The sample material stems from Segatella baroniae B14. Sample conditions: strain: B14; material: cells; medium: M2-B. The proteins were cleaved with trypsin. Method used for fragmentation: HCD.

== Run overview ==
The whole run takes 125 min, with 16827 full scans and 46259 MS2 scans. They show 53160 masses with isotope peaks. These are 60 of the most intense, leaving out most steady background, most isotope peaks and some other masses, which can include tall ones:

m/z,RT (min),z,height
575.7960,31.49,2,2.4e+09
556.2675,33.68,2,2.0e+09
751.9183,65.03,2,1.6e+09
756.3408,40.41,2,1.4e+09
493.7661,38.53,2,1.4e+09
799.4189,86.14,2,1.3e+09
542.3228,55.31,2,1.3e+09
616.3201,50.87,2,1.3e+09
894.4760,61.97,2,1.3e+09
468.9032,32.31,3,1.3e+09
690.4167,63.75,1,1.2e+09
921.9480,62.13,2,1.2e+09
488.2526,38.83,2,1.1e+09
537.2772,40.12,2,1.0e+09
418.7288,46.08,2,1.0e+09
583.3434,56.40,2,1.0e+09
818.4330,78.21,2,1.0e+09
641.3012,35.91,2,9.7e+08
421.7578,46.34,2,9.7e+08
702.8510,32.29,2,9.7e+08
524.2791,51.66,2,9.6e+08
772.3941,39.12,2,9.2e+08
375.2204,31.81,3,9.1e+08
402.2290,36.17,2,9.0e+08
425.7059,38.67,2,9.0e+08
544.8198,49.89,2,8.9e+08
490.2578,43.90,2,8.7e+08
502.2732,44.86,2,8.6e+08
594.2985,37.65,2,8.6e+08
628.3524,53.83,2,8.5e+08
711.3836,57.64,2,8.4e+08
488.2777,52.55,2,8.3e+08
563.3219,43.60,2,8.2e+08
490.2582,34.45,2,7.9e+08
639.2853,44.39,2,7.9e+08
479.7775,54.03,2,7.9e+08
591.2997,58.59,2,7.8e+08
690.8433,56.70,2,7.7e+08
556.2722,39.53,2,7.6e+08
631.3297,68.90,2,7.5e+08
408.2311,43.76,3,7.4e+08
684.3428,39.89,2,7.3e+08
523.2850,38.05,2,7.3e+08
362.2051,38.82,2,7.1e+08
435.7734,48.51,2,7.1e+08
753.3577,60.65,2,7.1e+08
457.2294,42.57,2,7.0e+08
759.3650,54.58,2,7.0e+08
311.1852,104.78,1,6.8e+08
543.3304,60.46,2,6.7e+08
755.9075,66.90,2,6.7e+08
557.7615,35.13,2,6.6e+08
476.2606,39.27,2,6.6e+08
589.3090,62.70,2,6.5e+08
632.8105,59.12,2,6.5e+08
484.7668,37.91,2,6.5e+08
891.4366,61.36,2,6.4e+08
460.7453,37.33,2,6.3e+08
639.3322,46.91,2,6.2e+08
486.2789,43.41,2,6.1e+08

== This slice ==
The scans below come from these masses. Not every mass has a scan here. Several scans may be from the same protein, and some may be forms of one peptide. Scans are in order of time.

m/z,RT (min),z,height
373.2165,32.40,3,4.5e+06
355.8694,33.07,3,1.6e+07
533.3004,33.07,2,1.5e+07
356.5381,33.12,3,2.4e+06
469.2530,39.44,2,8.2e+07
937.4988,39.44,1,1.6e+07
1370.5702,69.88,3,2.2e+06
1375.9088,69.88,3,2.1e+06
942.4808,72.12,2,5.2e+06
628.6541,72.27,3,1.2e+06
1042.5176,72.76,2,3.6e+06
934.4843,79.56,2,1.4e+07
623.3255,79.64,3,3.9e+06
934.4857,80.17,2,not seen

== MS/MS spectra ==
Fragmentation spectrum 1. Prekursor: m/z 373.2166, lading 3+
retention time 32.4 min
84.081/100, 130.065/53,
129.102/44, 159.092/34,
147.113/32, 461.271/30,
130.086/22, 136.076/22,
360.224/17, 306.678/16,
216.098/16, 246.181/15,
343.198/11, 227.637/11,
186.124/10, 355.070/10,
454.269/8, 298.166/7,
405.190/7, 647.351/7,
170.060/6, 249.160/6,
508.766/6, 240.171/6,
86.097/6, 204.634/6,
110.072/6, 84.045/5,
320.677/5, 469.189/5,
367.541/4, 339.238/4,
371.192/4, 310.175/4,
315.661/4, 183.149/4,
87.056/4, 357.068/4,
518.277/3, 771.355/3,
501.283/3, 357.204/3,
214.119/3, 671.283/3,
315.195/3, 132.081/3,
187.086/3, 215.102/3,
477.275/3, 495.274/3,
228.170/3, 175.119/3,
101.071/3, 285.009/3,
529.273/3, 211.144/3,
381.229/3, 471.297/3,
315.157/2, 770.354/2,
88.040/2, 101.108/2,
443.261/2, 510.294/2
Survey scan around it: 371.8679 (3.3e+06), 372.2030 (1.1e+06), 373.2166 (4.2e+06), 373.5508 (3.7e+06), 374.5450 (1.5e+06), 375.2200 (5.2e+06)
What each peak is: 147.113: y1 +K; 246.181: y2 +V; 360.224: y3 +N; 461.271: y4 +T; 647.351: y5 +W; 495.274: y8++ +KVD; 129.102: b2++ +KK; 471.297: b4 +VD; 130.086: y1-NH3; 228.170: y2-H2O; 343.198: y3-NH3; 443.261: y4-H2O; 240.171: b2-NH3; 339.238: b3-NH3; 454.269: b4-NH3; 227.637: b4-NH3++; 320.677: b5-NH3++; 101.108: a1; 367.541: precursor-NH3+++; 186.124: internal-NV-CO; 214.119: internal-NV; 215.102: internal-VD; 216.098: internal-TN; 529.273: internal-KVDW; 84.081: immonium K-NH3; 87.056: immonium N; 88.040: immonium D; 159.092: immonium W
Call: KKVDWTNVK (99%)

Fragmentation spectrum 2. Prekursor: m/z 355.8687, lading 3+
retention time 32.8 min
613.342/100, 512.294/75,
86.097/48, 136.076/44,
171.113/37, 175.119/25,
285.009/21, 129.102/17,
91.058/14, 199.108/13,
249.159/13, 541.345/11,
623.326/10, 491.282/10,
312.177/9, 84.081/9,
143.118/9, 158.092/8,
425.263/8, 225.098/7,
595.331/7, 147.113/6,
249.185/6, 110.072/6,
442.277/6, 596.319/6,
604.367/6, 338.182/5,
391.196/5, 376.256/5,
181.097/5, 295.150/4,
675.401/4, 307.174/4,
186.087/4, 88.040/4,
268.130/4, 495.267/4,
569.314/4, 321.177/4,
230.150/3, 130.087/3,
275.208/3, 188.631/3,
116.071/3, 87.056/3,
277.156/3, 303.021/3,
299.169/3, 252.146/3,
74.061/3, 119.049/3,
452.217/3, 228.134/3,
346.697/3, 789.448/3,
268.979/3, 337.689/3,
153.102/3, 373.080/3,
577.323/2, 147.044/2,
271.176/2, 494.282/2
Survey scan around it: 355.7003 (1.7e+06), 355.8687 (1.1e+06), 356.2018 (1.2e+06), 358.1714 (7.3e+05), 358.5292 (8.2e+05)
What each peak is: 147.113: y1 +K; 74.061: y1++; 275.208: y2 +K; 376.256: y3 +T; 188.631: y3++; 491.282: y4 +D; 604.367: y5 +I; 675.401: y6 +A; 789.448: y7 +N; 277.156: b2 +YI; 391.196: b3 +N; 129.102: y1-H2O; 130.087: y1-NH3; 249.159: a2; 299.169: internal-INA; 84.081: immonium K-NH3; 86.097: immonium L/I; 87.056: immonium N; 88.040: immonium D; 136.076: immonium Y
Call: YINAIDTKK (99%)

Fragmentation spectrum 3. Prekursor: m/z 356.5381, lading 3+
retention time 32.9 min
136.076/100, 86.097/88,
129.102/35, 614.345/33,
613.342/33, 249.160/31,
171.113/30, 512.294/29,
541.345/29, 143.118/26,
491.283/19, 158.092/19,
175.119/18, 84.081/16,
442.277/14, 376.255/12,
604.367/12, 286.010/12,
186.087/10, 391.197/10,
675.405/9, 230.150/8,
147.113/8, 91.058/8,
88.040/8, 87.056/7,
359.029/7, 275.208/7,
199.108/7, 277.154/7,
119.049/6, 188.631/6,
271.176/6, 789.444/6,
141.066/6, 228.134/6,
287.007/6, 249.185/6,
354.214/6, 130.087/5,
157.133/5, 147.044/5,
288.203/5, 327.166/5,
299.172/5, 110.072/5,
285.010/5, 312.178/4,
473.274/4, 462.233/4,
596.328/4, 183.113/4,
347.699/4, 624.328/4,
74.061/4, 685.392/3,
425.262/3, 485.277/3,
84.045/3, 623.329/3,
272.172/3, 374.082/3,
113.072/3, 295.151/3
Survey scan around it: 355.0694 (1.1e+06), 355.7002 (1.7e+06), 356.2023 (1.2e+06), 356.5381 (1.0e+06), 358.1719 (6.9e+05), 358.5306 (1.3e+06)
What each peak is: 147.113: y1 +K; 74.061: y1++; 275.208: y2 +K; 376.255: y3 +T; 188.631: y3++; 491.283: y4 +D; 604.367: y5 +I; 675.405: y6 +A; 789.444: y7 +N; 277.154: b2 +YI; 391.197: b3 +N; 462.233: b4 +A; 129.102: y1-H2O; 130.087: y1-NH3; 473.274: y4-H2O; 249.160: a2; 158.092: internal-NA-CO; 186.087: internal-NA; 228.134: internal-IN; 230.150: internal-TK; 299.172: internal-INA; 84.081: immonium K-NH3; 86.097: immonium L/I; 87.056: immonium N; 88.040: immonium D; 136.076: immonium Y
Call: YINAIDTKK picked at isotope +2 (99%)

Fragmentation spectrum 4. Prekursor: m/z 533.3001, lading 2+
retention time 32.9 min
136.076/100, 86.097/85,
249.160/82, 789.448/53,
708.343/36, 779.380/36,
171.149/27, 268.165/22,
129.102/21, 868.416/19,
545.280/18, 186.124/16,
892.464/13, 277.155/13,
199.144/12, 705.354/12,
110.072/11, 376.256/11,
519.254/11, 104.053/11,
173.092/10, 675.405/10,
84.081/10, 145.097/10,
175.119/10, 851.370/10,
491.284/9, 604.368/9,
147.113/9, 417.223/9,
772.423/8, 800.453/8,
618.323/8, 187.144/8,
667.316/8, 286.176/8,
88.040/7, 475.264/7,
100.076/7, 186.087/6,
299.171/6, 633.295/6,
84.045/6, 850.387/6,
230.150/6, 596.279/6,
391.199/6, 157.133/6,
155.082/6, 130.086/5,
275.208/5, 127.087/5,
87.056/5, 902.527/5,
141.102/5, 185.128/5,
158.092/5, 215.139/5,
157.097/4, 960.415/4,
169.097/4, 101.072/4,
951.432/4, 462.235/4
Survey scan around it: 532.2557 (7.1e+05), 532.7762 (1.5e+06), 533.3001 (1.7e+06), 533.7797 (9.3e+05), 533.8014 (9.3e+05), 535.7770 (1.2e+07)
The same neutral mass as scan 2, at another charge and at about the same time. The peaks in common include that scan's b3, y1, y2, y3, y4, y5, y6 and y7.
What each peak is: 147.113: y1 +K; 275.208: y2 +K; 376.256: y3 +T; 491.284: y4 +D; 604.368: y5 +I; 675.405: y6 +A; 789.448: y7 +N; 902.527: y8 +I; 277.155: b2 +YI; 391.199: b3 +N; 462.235: b4 +A; 129.102: y1-H2O; 130.086: y1-NH3; 772.423: y7-NH3; 249.160: a2; 157.133: internal-AI-CO; 158.092: internal-NA-CO; 185.128: internal-AI; 186.087: internal-NA; 230.150: internal-TK; 299.171: internal-INA; 84.081: immonium K-NH3; 86.097: immonium L/I; 87.056: immonium N; 88.040: immonium D; 136.076: immonium Y
Call: YINAIDTKK (99%)
Probably mixed in: ATLAYQQNR, charge 2, m/z 532.78; its peaks: 173.092: b2; 175.119: y1; 286.176: b3; 417.223: y3; 545.280: y4; 708.343: y5; 779.380: y6; 892.464: y7

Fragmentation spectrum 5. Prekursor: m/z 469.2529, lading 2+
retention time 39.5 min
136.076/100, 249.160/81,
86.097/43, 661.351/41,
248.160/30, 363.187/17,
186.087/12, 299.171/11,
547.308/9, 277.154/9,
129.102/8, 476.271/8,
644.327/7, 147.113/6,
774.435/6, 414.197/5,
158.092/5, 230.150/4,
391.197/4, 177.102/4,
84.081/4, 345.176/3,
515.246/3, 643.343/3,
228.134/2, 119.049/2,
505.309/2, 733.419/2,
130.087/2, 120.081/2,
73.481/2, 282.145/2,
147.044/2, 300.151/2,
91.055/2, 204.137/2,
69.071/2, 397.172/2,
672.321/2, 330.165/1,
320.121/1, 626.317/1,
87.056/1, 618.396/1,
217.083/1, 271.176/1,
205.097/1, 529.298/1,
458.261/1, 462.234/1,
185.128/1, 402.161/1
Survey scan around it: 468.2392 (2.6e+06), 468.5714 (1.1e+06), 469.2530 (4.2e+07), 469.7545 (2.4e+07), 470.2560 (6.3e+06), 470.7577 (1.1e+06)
Relative to scan 2, this peptide measures about 128.09 Da lighter. Recurring here: scan 2's b2, b3 and y1. Moved by the same mass: that scan's y3 to 248.160 (y2 here), y4 to 363.187 (y3 here), y5 to 476.271 (y4 here), y6 to 547.308 (y5 here), y7 to 661.351 (y6 here).
What each peak is: 147.113: y1 +K; 248.160: y2 +T; 363.187: y3 +D; 476.271: y4 +I; 547.308: y5 +A; 661.351: y6 +N; 774.435: y7 +I; 277.154: b2 +YI; 391.197: b3 +N; 462.234: b4 +A; 129.102: y1-H2O; 130.087: y1-NH3; 230.150: y2-H2O; 345.176: y3-H2O; 458.261: y4-H2O; 529.298: y5-H2O; 643.343: y6-H2O; 644.327: y6-NH3; 249.160: a2; 158.092: internal-NA-CO; 185.128: internal-AI; 186.087: internal-NA; 217.083: internal-DT; 228.134: internal-IN; 299.171: internal-INA; 330.165: internal-IDT; 414.197: internal-NAID; 84.081: immonium K-NH3; 86.097: immonium L/I; 87.056: immonium N; 136.076: immonium Y
Call: YINAIDTK (99%)

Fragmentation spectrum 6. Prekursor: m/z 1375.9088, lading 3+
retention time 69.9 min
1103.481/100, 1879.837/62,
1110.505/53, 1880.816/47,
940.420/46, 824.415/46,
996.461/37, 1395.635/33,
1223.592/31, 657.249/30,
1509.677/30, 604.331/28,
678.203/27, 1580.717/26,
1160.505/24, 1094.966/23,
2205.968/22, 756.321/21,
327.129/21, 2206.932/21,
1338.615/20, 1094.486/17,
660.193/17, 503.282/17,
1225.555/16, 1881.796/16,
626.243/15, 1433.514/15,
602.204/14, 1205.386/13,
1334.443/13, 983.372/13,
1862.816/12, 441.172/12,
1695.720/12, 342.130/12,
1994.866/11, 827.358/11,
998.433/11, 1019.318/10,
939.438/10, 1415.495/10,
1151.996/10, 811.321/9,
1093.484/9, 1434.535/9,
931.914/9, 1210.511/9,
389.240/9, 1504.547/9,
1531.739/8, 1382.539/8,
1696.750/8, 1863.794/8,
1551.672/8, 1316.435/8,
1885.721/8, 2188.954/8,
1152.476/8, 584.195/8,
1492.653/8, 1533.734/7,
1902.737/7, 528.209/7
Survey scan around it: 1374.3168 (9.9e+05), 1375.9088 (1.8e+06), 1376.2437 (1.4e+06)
What each peak is: 389.240: y3 +IEK; 503.282: y4 +N; 604.331: y5 +T; 824.415: y7 +GY; 939.438: y8 +D; 996.461: y9 +G; 1110.505: y10 +N; 1223.592: y11 +I; 1338.615: y12 +D; 1395.635: y13 +G; 1509.677: y14 +N; 1580.717: y15 +A; 1695.720: y16 +D; 1879.837: y18 +PS; 940.420: y18++; 1994.866: y19 +D; 678.203: b7; 1019.318: b10 +PDE; 1205.386: b11 +W; 1334.443: b12 +E; 1433.514: b13 +V; 1504.547: b14 +A; 1902.737: b18; 1093.484: y10-NH3; 1492.653: y14-NH3; 1862.816: y18-NH3; 931.914: y18-NH3++; 660.193: b7-H2O; 1316.435: b12-H2O; 1415.495: b13-H2O; 1885.721: b18-NH3; 327.129: internal-NDP; 342.130: internal-PDE; 528.209: internal-PDEW; 657.249: internal-PDEWE; 756.321: internal-PDEWEV; 1094.486: y10-NH3 13C
Call: DSDGDGMPDEWEVANGLNP(ox)NDPSDANGDINGDGYTNIEK picked at isotope +2 (98%)

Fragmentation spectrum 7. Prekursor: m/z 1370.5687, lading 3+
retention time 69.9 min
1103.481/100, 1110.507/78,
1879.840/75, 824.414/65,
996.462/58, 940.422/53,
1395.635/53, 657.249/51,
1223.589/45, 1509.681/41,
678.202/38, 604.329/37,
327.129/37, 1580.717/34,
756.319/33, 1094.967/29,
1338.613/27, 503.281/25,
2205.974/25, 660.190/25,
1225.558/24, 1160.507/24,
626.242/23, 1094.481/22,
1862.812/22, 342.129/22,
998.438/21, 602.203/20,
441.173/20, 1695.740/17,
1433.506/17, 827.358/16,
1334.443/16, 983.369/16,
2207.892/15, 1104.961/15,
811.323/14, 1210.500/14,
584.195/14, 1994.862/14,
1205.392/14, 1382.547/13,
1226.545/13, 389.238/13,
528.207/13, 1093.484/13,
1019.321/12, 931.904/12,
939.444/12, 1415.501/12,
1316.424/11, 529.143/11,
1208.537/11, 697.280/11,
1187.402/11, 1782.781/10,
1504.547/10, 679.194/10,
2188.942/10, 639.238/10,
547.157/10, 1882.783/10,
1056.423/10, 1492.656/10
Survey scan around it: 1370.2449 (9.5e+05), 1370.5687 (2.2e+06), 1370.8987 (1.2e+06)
What each peak is: 389.238: y3 +IEK; 503.281: y4 +N; 604.329: y5 +T; 824.414: y7 +GY; 939.444: y8 +D; 996.462: y9 +G; 1110.507: y10 +N; 1223.589: y11 +I; 1338.613: y12 +D; 1395.635: y13 +G; 1509.681: y14 +N; 1580.717: y15 +A; 1695.740: y16 +D; 1782.781: y17 +S; 1879.840: y18 +P; 940.422: y18++; 1994.862: y19 +D; 2205.974: y21 +PN; 1103.481: y21++; 1160.507: y22++ +N; 547.157: b6; 678.202: b7 +M; 1019.321: b10 +PDE; 1205.392: b11 +W; 1334.443: b12 +E; 1433.506: b13 +V; 1504.547: b14 +A; 1093.484: y10-NH3; 1492.656: y14-NH3; 1862.812: y18-NH3; 931.904: y18-NH3++; 2188.942: y21-NH3; 1094.481: y21-H2O++; 1094.967: y21-NH3++; 1208.537: y23-NH3++; 660.190: b7-H2O; 1187.402: b11-H2O; 1316.424: b12-H2O; 1415.501: b13-H2O; 327.129: internal-PND; 342.129: internal-PDE; 441.173: internal-NPND; 528.207: internal-PDEW; 626.242: internal-PNDPSD; 657.249: internal-PDEWE; 756.319: internal-PDEWEV
Call: DSDGDGMPDEWEVANGLNPNDPSDANGDINGDGYTNIEK picked at isotope +2 (70%) or DSDGDGMPDEWEVAN(deam)GLNPNDPSDANGDINGDGYTNIEK picked at isotope +1 (30%)

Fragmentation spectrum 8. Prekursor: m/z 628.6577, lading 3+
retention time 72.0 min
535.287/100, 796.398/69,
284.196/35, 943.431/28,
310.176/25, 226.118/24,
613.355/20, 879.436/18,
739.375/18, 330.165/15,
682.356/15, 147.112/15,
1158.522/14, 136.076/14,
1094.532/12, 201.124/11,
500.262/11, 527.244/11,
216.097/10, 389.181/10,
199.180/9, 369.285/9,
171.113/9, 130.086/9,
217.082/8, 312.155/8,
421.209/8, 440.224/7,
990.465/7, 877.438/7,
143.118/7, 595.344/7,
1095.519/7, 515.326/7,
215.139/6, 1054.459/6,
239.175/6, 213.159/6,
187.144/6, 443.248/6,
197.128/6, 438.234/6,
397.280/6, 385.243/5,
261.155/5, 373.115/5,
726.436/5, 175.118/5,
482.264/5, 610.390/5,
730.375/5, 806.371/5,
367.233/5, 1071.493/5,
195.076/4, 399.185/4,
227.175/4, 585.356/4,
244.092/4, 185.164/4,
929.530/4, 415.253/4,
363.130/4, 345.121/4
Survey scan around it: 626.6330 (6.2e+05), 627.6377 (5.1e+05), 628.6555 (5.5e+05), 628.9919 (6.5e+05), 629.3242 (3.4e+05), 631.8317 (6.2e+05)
What each peak is: 147.112: y1 +K; 310.176: y2 +Y; 438.234: y3 +Q; 535.287: y4 +P; 682.356: y5 +F; 739.375: y6 +G; 796.398: y7 +G; 943.431: y8 +M(ox); 1071.493: y9 +Q; 1158.522: y10 +S; 171.113: b2 +LG; 284.196: b3 +I; 397.280: b4 +I; 613.355: b6 +TD; 726.436: b7 +I; 130.086: y1-NH3; 421.209: y3-NH3; 879.436: y8-CH4SO; 1054.459: y9-NH3; 595.344: b6-H2O; 143.118: a2; 369.285: a4; 585.356: a6; 187.144: internal-IT-CO; 197.128: internal-IT-H2O; 199.180: internal-II-CO; 201.124: internal-IS; 215.139: internal-IT; 216.097: internal-SQ; 217.082: internal-TD; 226.118: internal-PQ; 227.175: internal-II; 312.155: internal-ITD-H2O; 330.165: internal-ITD; 345.121: internal-SQM(ox)-H2O; 363.130: internal-SQM(ox); 385.243: internal-GIIT; 389.181: internal-PQY; 443.248: internal-IITD; 136.076: immonium Y
Call: LGIITDISQM(ox)GGFPQYK (99%)

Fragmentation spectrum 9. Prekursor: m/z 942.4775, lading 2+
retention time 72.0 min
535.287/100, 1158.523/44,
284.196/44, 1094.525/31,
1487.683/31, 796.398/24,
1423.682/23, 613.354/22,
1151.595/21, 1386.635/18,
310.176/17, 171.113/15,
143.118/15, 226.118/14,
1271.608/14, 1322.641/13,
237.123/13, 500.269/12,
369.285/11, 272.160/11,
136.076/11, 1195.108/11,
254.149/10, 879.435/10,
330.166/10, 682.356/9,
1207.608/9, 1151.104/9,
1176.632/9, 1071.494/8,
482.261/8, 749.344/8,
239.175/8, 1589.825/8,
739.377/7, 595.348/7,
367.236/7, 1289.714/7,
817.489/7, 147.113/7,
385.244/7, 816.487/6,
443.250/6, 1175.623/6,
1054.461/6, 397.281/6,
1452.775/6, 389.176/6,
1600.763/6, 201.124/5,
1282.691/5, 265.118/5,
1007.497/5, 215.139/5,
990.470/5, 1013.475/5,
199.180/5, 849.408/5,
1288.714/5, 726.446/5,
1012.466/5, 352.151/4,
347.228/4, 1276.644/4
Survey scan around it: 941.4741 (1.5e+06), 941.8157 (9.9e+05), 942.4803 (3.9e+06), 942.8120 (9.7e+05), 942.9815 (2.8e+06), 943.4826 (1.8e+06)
The same neutral mass as scan 8, in a different charge state and at about the same time. Shared peaks include that scan's y1, y2, y4, y5, y6, y7, y9 and y10.
What each peak is: 147.113: y1 +K; 310.176: y2 +Y; 535.287: y4 +PQ; 682.356: y5 +F; 739.377: y6 +G; 796.398: y7 +G; 1071.494: y9 +QM(ox); 1158.523: y10 +S; 1271.608: y11 +I; 1386.635: y12 +D; 1487.683: y13 +T; 1600.763: y14 +I; 171.113: b2 +LG; 284.196: b3 +I; 397.281: b4 +I; 613.354: b6 +TD; 879.435: y8-CH4SO; 1007.497: y9-CH4SO; 1054.461: y9-NH3; 1094.525: y10-CH4SO; 1207.608: y11-CH4SO; 1322.641: y12-CH4SO; 1423.682: y13-CH4SO; 595.348: b6-H2O; 143.118: a2; 369.285: a4; 201.124: internal-IS; 215.139: internal-IT; 226.118: internal-PQ; 330.166: internal-ITD; 385.244: internal-GIIT; 443.250: internal-IITD; 136.076: immonium Y
Call: LGIITDISQM(ox)GGFPQYK (99%)

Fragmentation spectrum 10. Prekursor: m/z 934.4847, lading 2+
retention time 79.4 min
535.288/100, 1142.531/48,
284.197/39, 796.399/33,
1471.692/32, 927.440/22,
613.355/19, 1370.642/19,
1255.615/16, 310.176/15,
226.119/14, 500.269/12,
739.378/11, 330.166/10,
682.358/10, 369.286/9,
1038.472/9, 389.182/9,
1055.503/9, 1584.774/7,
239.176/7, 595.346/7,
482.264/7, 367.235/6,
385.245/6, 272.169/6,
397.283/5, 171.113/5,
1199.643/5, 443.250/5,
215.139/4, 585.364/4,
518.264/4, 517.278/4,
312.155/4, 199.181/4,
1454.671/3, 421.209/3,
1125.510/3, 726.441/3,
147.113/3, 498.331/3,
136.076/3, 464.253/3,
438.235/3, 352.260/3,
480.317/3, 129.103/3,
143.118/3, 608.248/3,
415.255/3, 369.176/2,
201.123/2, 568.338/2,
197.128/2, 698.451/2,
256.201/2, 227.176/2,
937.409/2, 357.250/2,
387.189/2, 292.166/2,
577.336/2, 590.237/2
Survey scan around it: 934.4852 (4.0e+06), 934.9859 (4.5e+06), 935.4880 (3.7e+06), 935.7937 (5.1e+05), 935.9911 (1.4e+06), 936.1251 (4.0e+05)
Compared with scan 9, the neutral mass is about 15.99 Da lighter. Recurring here: scan 9's b4, b6, y1, y2, y4, y5, y6 and y7. Shifted by that mass: scan 9's y9 to 1055.503, y10 to 1142.531, y11 to 1255.615, y12 to 1370.642, y13 to 1471.692.
What each peak is: 147.113: y1 +K; 310.176: y2 +Y; 438.235: y3 +Q; 535.288: y4 +P; 682.358: y5 +F; 739.378: y6 +G; 796.399: y7 +G; 927.440: y8 +M; 1055.503: y9 +Q; 1142.531: y10 +S; 1255.615: y11 +I; 1370.642: y12 +D; 1471.692: y13 +T; 1584.774: y14 +I; 171.113: b2 +LG; 284.197: b3 +I; 397.283: b4 +I; 498.331: b5 +T; 613.355: b6 +D; 726.441: b7 +I; 129.103: y1-H2O; 292.166: y2-H2O; 421.209: y3-NH3; 517.278: y4-H2O; 518.264: y4-NH3; 1038.472: y9-NH3; 1125.510: y10-NH3; 1454.671: y13-NH3; 480.317: b5-H2O; 595.346: b6-H2O; 143.118: a2; 256.201: a3; 369.286: a4; 585.364: a6; 197.128: internal-IT-H2O; 199.181: internal-II-CO; 201.123: internal-IS; 215.139: internal-IT; 226.119: internal-PQ; 227.176: internal-II; 312.155: internal-ITD-H2O; 330.166: internal-ITD; 385.245: internal-GIIT; 389.182: internal-PQY; 443.250: internal-IITD; 136.076: immonium Y
Call: LGIITDISQMGGFPQYK (99%)

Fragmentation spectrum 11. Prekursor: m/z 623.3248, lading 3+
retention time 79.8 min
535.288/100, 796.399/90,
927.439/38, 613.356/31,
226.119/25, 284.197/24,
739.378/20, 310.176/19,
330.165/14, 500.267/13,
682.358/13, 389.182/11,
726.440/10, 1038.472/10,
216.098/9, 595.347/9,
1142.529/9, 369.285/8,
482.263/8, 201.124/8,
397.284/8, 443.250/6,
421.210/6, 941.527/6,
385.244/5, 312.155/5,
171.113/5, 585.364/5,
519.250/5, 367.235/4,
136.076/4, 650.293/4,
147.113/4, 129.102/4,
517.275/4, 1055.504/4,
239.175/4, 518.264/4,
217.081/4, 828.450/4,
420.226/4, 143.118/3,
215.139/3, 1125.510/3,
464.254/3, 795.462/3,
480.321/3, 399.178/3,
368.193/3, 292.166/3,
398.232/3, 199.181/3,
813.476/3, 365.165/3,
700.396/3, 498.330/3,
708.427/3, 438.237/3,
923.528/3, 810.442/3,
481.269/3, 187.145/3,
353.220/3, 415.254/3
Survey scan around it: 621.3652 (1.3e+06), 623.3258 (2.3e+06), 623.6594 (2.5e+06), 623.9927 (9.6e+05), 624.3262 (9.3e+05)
Same neutral mass as scan 10, at another charge and at about the same time. The peaks in common include scan 10's y3, y4, y5, y6, y7, y8, y9 and y10.
What each peak is: 147.113: y1 +K; 310.176: y2 +Y; 438.237: y3 +Q; 535.288: y4 +P; 682.358: y5 +F; 739.378: y6 +G; 796.399: y7 +G; 927.439: y8 +M; 1055.504: y9 +Q; 1142.529: y10 +S; 171.113: b2 +LG; 284.197: b3 +I; 397.284: b4 +I; 498.330: b5 +T; 613.356: b6 +D; 726.440: b7 +I; 813.476: b8 +S; 941.527: b9 +Q; 129.102: y1-H2O; 292.166: y2-H2O; 420.226: y3-H2O; 421.210: y3-NH3; 517.275: y4-H2O; 518.264: y4-NH3; 1038.472: y9-NH3; 1125.510: y10-NH3; 480.321: b5-H2O; 595.347: b6-H2O; 708.427: b7-H2O; 795.462: b8-H2O; 923.528: b9-H2O; 143.118: a2; 369.285: a4; 585.364: a6; 187.145: internal-IT-CO; 201.124: internal-IS; 215.139: internal-IT; 216.098: internal-SQ; 217.081: internal-TD; 226.119: internal-PQ; 312.155: internal-ITD-H2O; 330.165: internal-ITD; 385.244: internal-GIIT; 389.182: internal-PQY; 443.250: internal-IITD; 136.076: immonium Y
Call: LGIITDISQMGGFPQYK (99%)

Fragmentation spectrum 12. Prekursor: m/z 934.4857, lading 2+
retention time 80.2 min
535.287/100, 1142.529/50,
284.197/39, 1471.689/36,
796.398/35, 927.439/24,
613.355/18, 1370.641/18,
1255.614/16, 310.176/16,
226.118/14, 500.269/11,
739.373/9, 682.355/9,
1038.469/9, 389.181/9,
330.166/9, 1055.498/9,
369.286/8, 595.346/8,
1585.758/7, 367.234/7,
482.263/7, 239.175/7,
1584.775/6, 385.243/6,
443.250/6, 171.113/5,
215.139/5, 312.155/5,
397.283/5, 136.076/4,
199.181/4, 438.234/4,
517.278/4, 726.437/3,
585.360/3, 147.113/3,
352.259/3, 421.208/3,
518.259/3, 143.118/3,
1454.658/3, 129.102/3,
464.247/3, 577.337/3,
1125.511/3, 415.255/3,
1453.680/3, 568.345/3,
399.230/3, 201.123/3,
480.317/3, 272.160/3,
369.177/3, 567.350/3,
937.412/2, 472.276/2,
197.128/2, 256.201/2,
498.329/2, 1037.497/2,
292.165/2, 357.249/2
The same precursor as scan 10. The peaks in common include that scan's y7, y8, y9, y10, y11, y12, y13 and y14.
What each peak is: 147.113: y1 +K; 310.176: y2 +Y; 438.234: y3 +Q; 535.287: y4 +P; 682.355: y5 +F; 739.373: y6 +G; 796.398: y7 +G; 927.439: y8 +M; 1055.498: y9 +Q; 1142.529: y10 +S; 1255.614: y11 +I; 1370.641: y12 +D; 1471.689: y13 +T; 1584.775: y14 +I; 171.113: b2 +LG; 284.197: b3 +I; 397.283: b4 +I; 498.329: b5 +T; 613.355: b6 +D; 726.437: b7 +I; 129.102: y1-H2O; 292.165: y2-H2O; 421.208: y3-NH3; 517.278: y4-H2O; 518.259: y4-NH3; 1038.469: y9-NH3; 1125.511: y10-NH3; 1453.680: y13-H2O; 1454.658: y13-NH3; 480.317: b5-H2O; 595.346: b6-H2O; 143.118: a2; 256.201: a3; 369.286: a4; 585.360: a6; 197.128: internal-IT-H2O; 201.123: internal-IS; 215.139: internal-IT; 226.118: internal-PQ; 312.155: internal-ITD-H2O; 330.166: internal-ITD; 385.243: internal-GIIT; 389.181: internal-PQY; 443.250: internal-IITD; 136.076: immonium Y
Call: LGIITDISQMGGFPQYK (99%)

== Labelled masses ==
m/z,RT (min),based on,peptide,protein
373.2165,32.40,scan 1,KKVDWTNVK,Uncharacterized protein (D8DW09)
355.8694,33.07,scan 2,YINAIDTKK,Uncharacterized protein (D8DW09)
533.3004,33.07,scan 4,YINAIDTKK,Uncharacterized protein (D8DW09)
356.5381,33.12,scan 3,YINAIDTKK picked at isotope +2,Uncharacterized protein (D8DW09)
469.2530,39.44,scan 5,YINAIDTK,Uncharacterized protein (D8DW09)
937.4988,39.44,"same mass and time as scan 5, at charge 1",YINAIDTK,Uncharacterized protein (D8DW09)
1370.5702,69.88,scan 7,DSDGDGMPDEWEVANGLNPNDPSDANGDINGDGYTNIEK picked at isotope +2 (uncertain),Uncharacterized protein (D8DW09)
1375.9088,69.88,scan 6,DSDGDGMPDEWEVANGLNP(ox)NDPSDANGDINGDGYTNIEK picked at isotope +2,Uncharacterized protein (D8DW09)
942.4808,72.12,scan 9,LGIITDISQM(ox)GGFPQYK,Uncharacterized protein (D8DW09)
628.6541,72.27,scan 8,LGIITDISQM(ox)GGFPQYK,Uncharacterized protein (D8DW09)
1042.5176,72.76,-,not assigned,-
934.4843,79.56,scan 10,LGIITDISQMGGFPQYK,Uncharacterized protein (D8DW09)
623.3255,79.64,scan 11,LGIITDISQMGGFPQYK,Uncharacterized protein (D8DW09)
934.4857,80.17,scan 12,LGIITDISQMGGFPQYK,Uncharacterized protein (D8DW09)

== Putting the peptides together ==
- Scans 1, 2, 3, 4, 5, 6, 7, 8, 9, 10, 11 and 12: 5 peptides of Uncharacterized protein (PBR_1730, D8DW09, Segatella baroniae). These scans cover residues 488-504 and 511-566 of its 579 residues.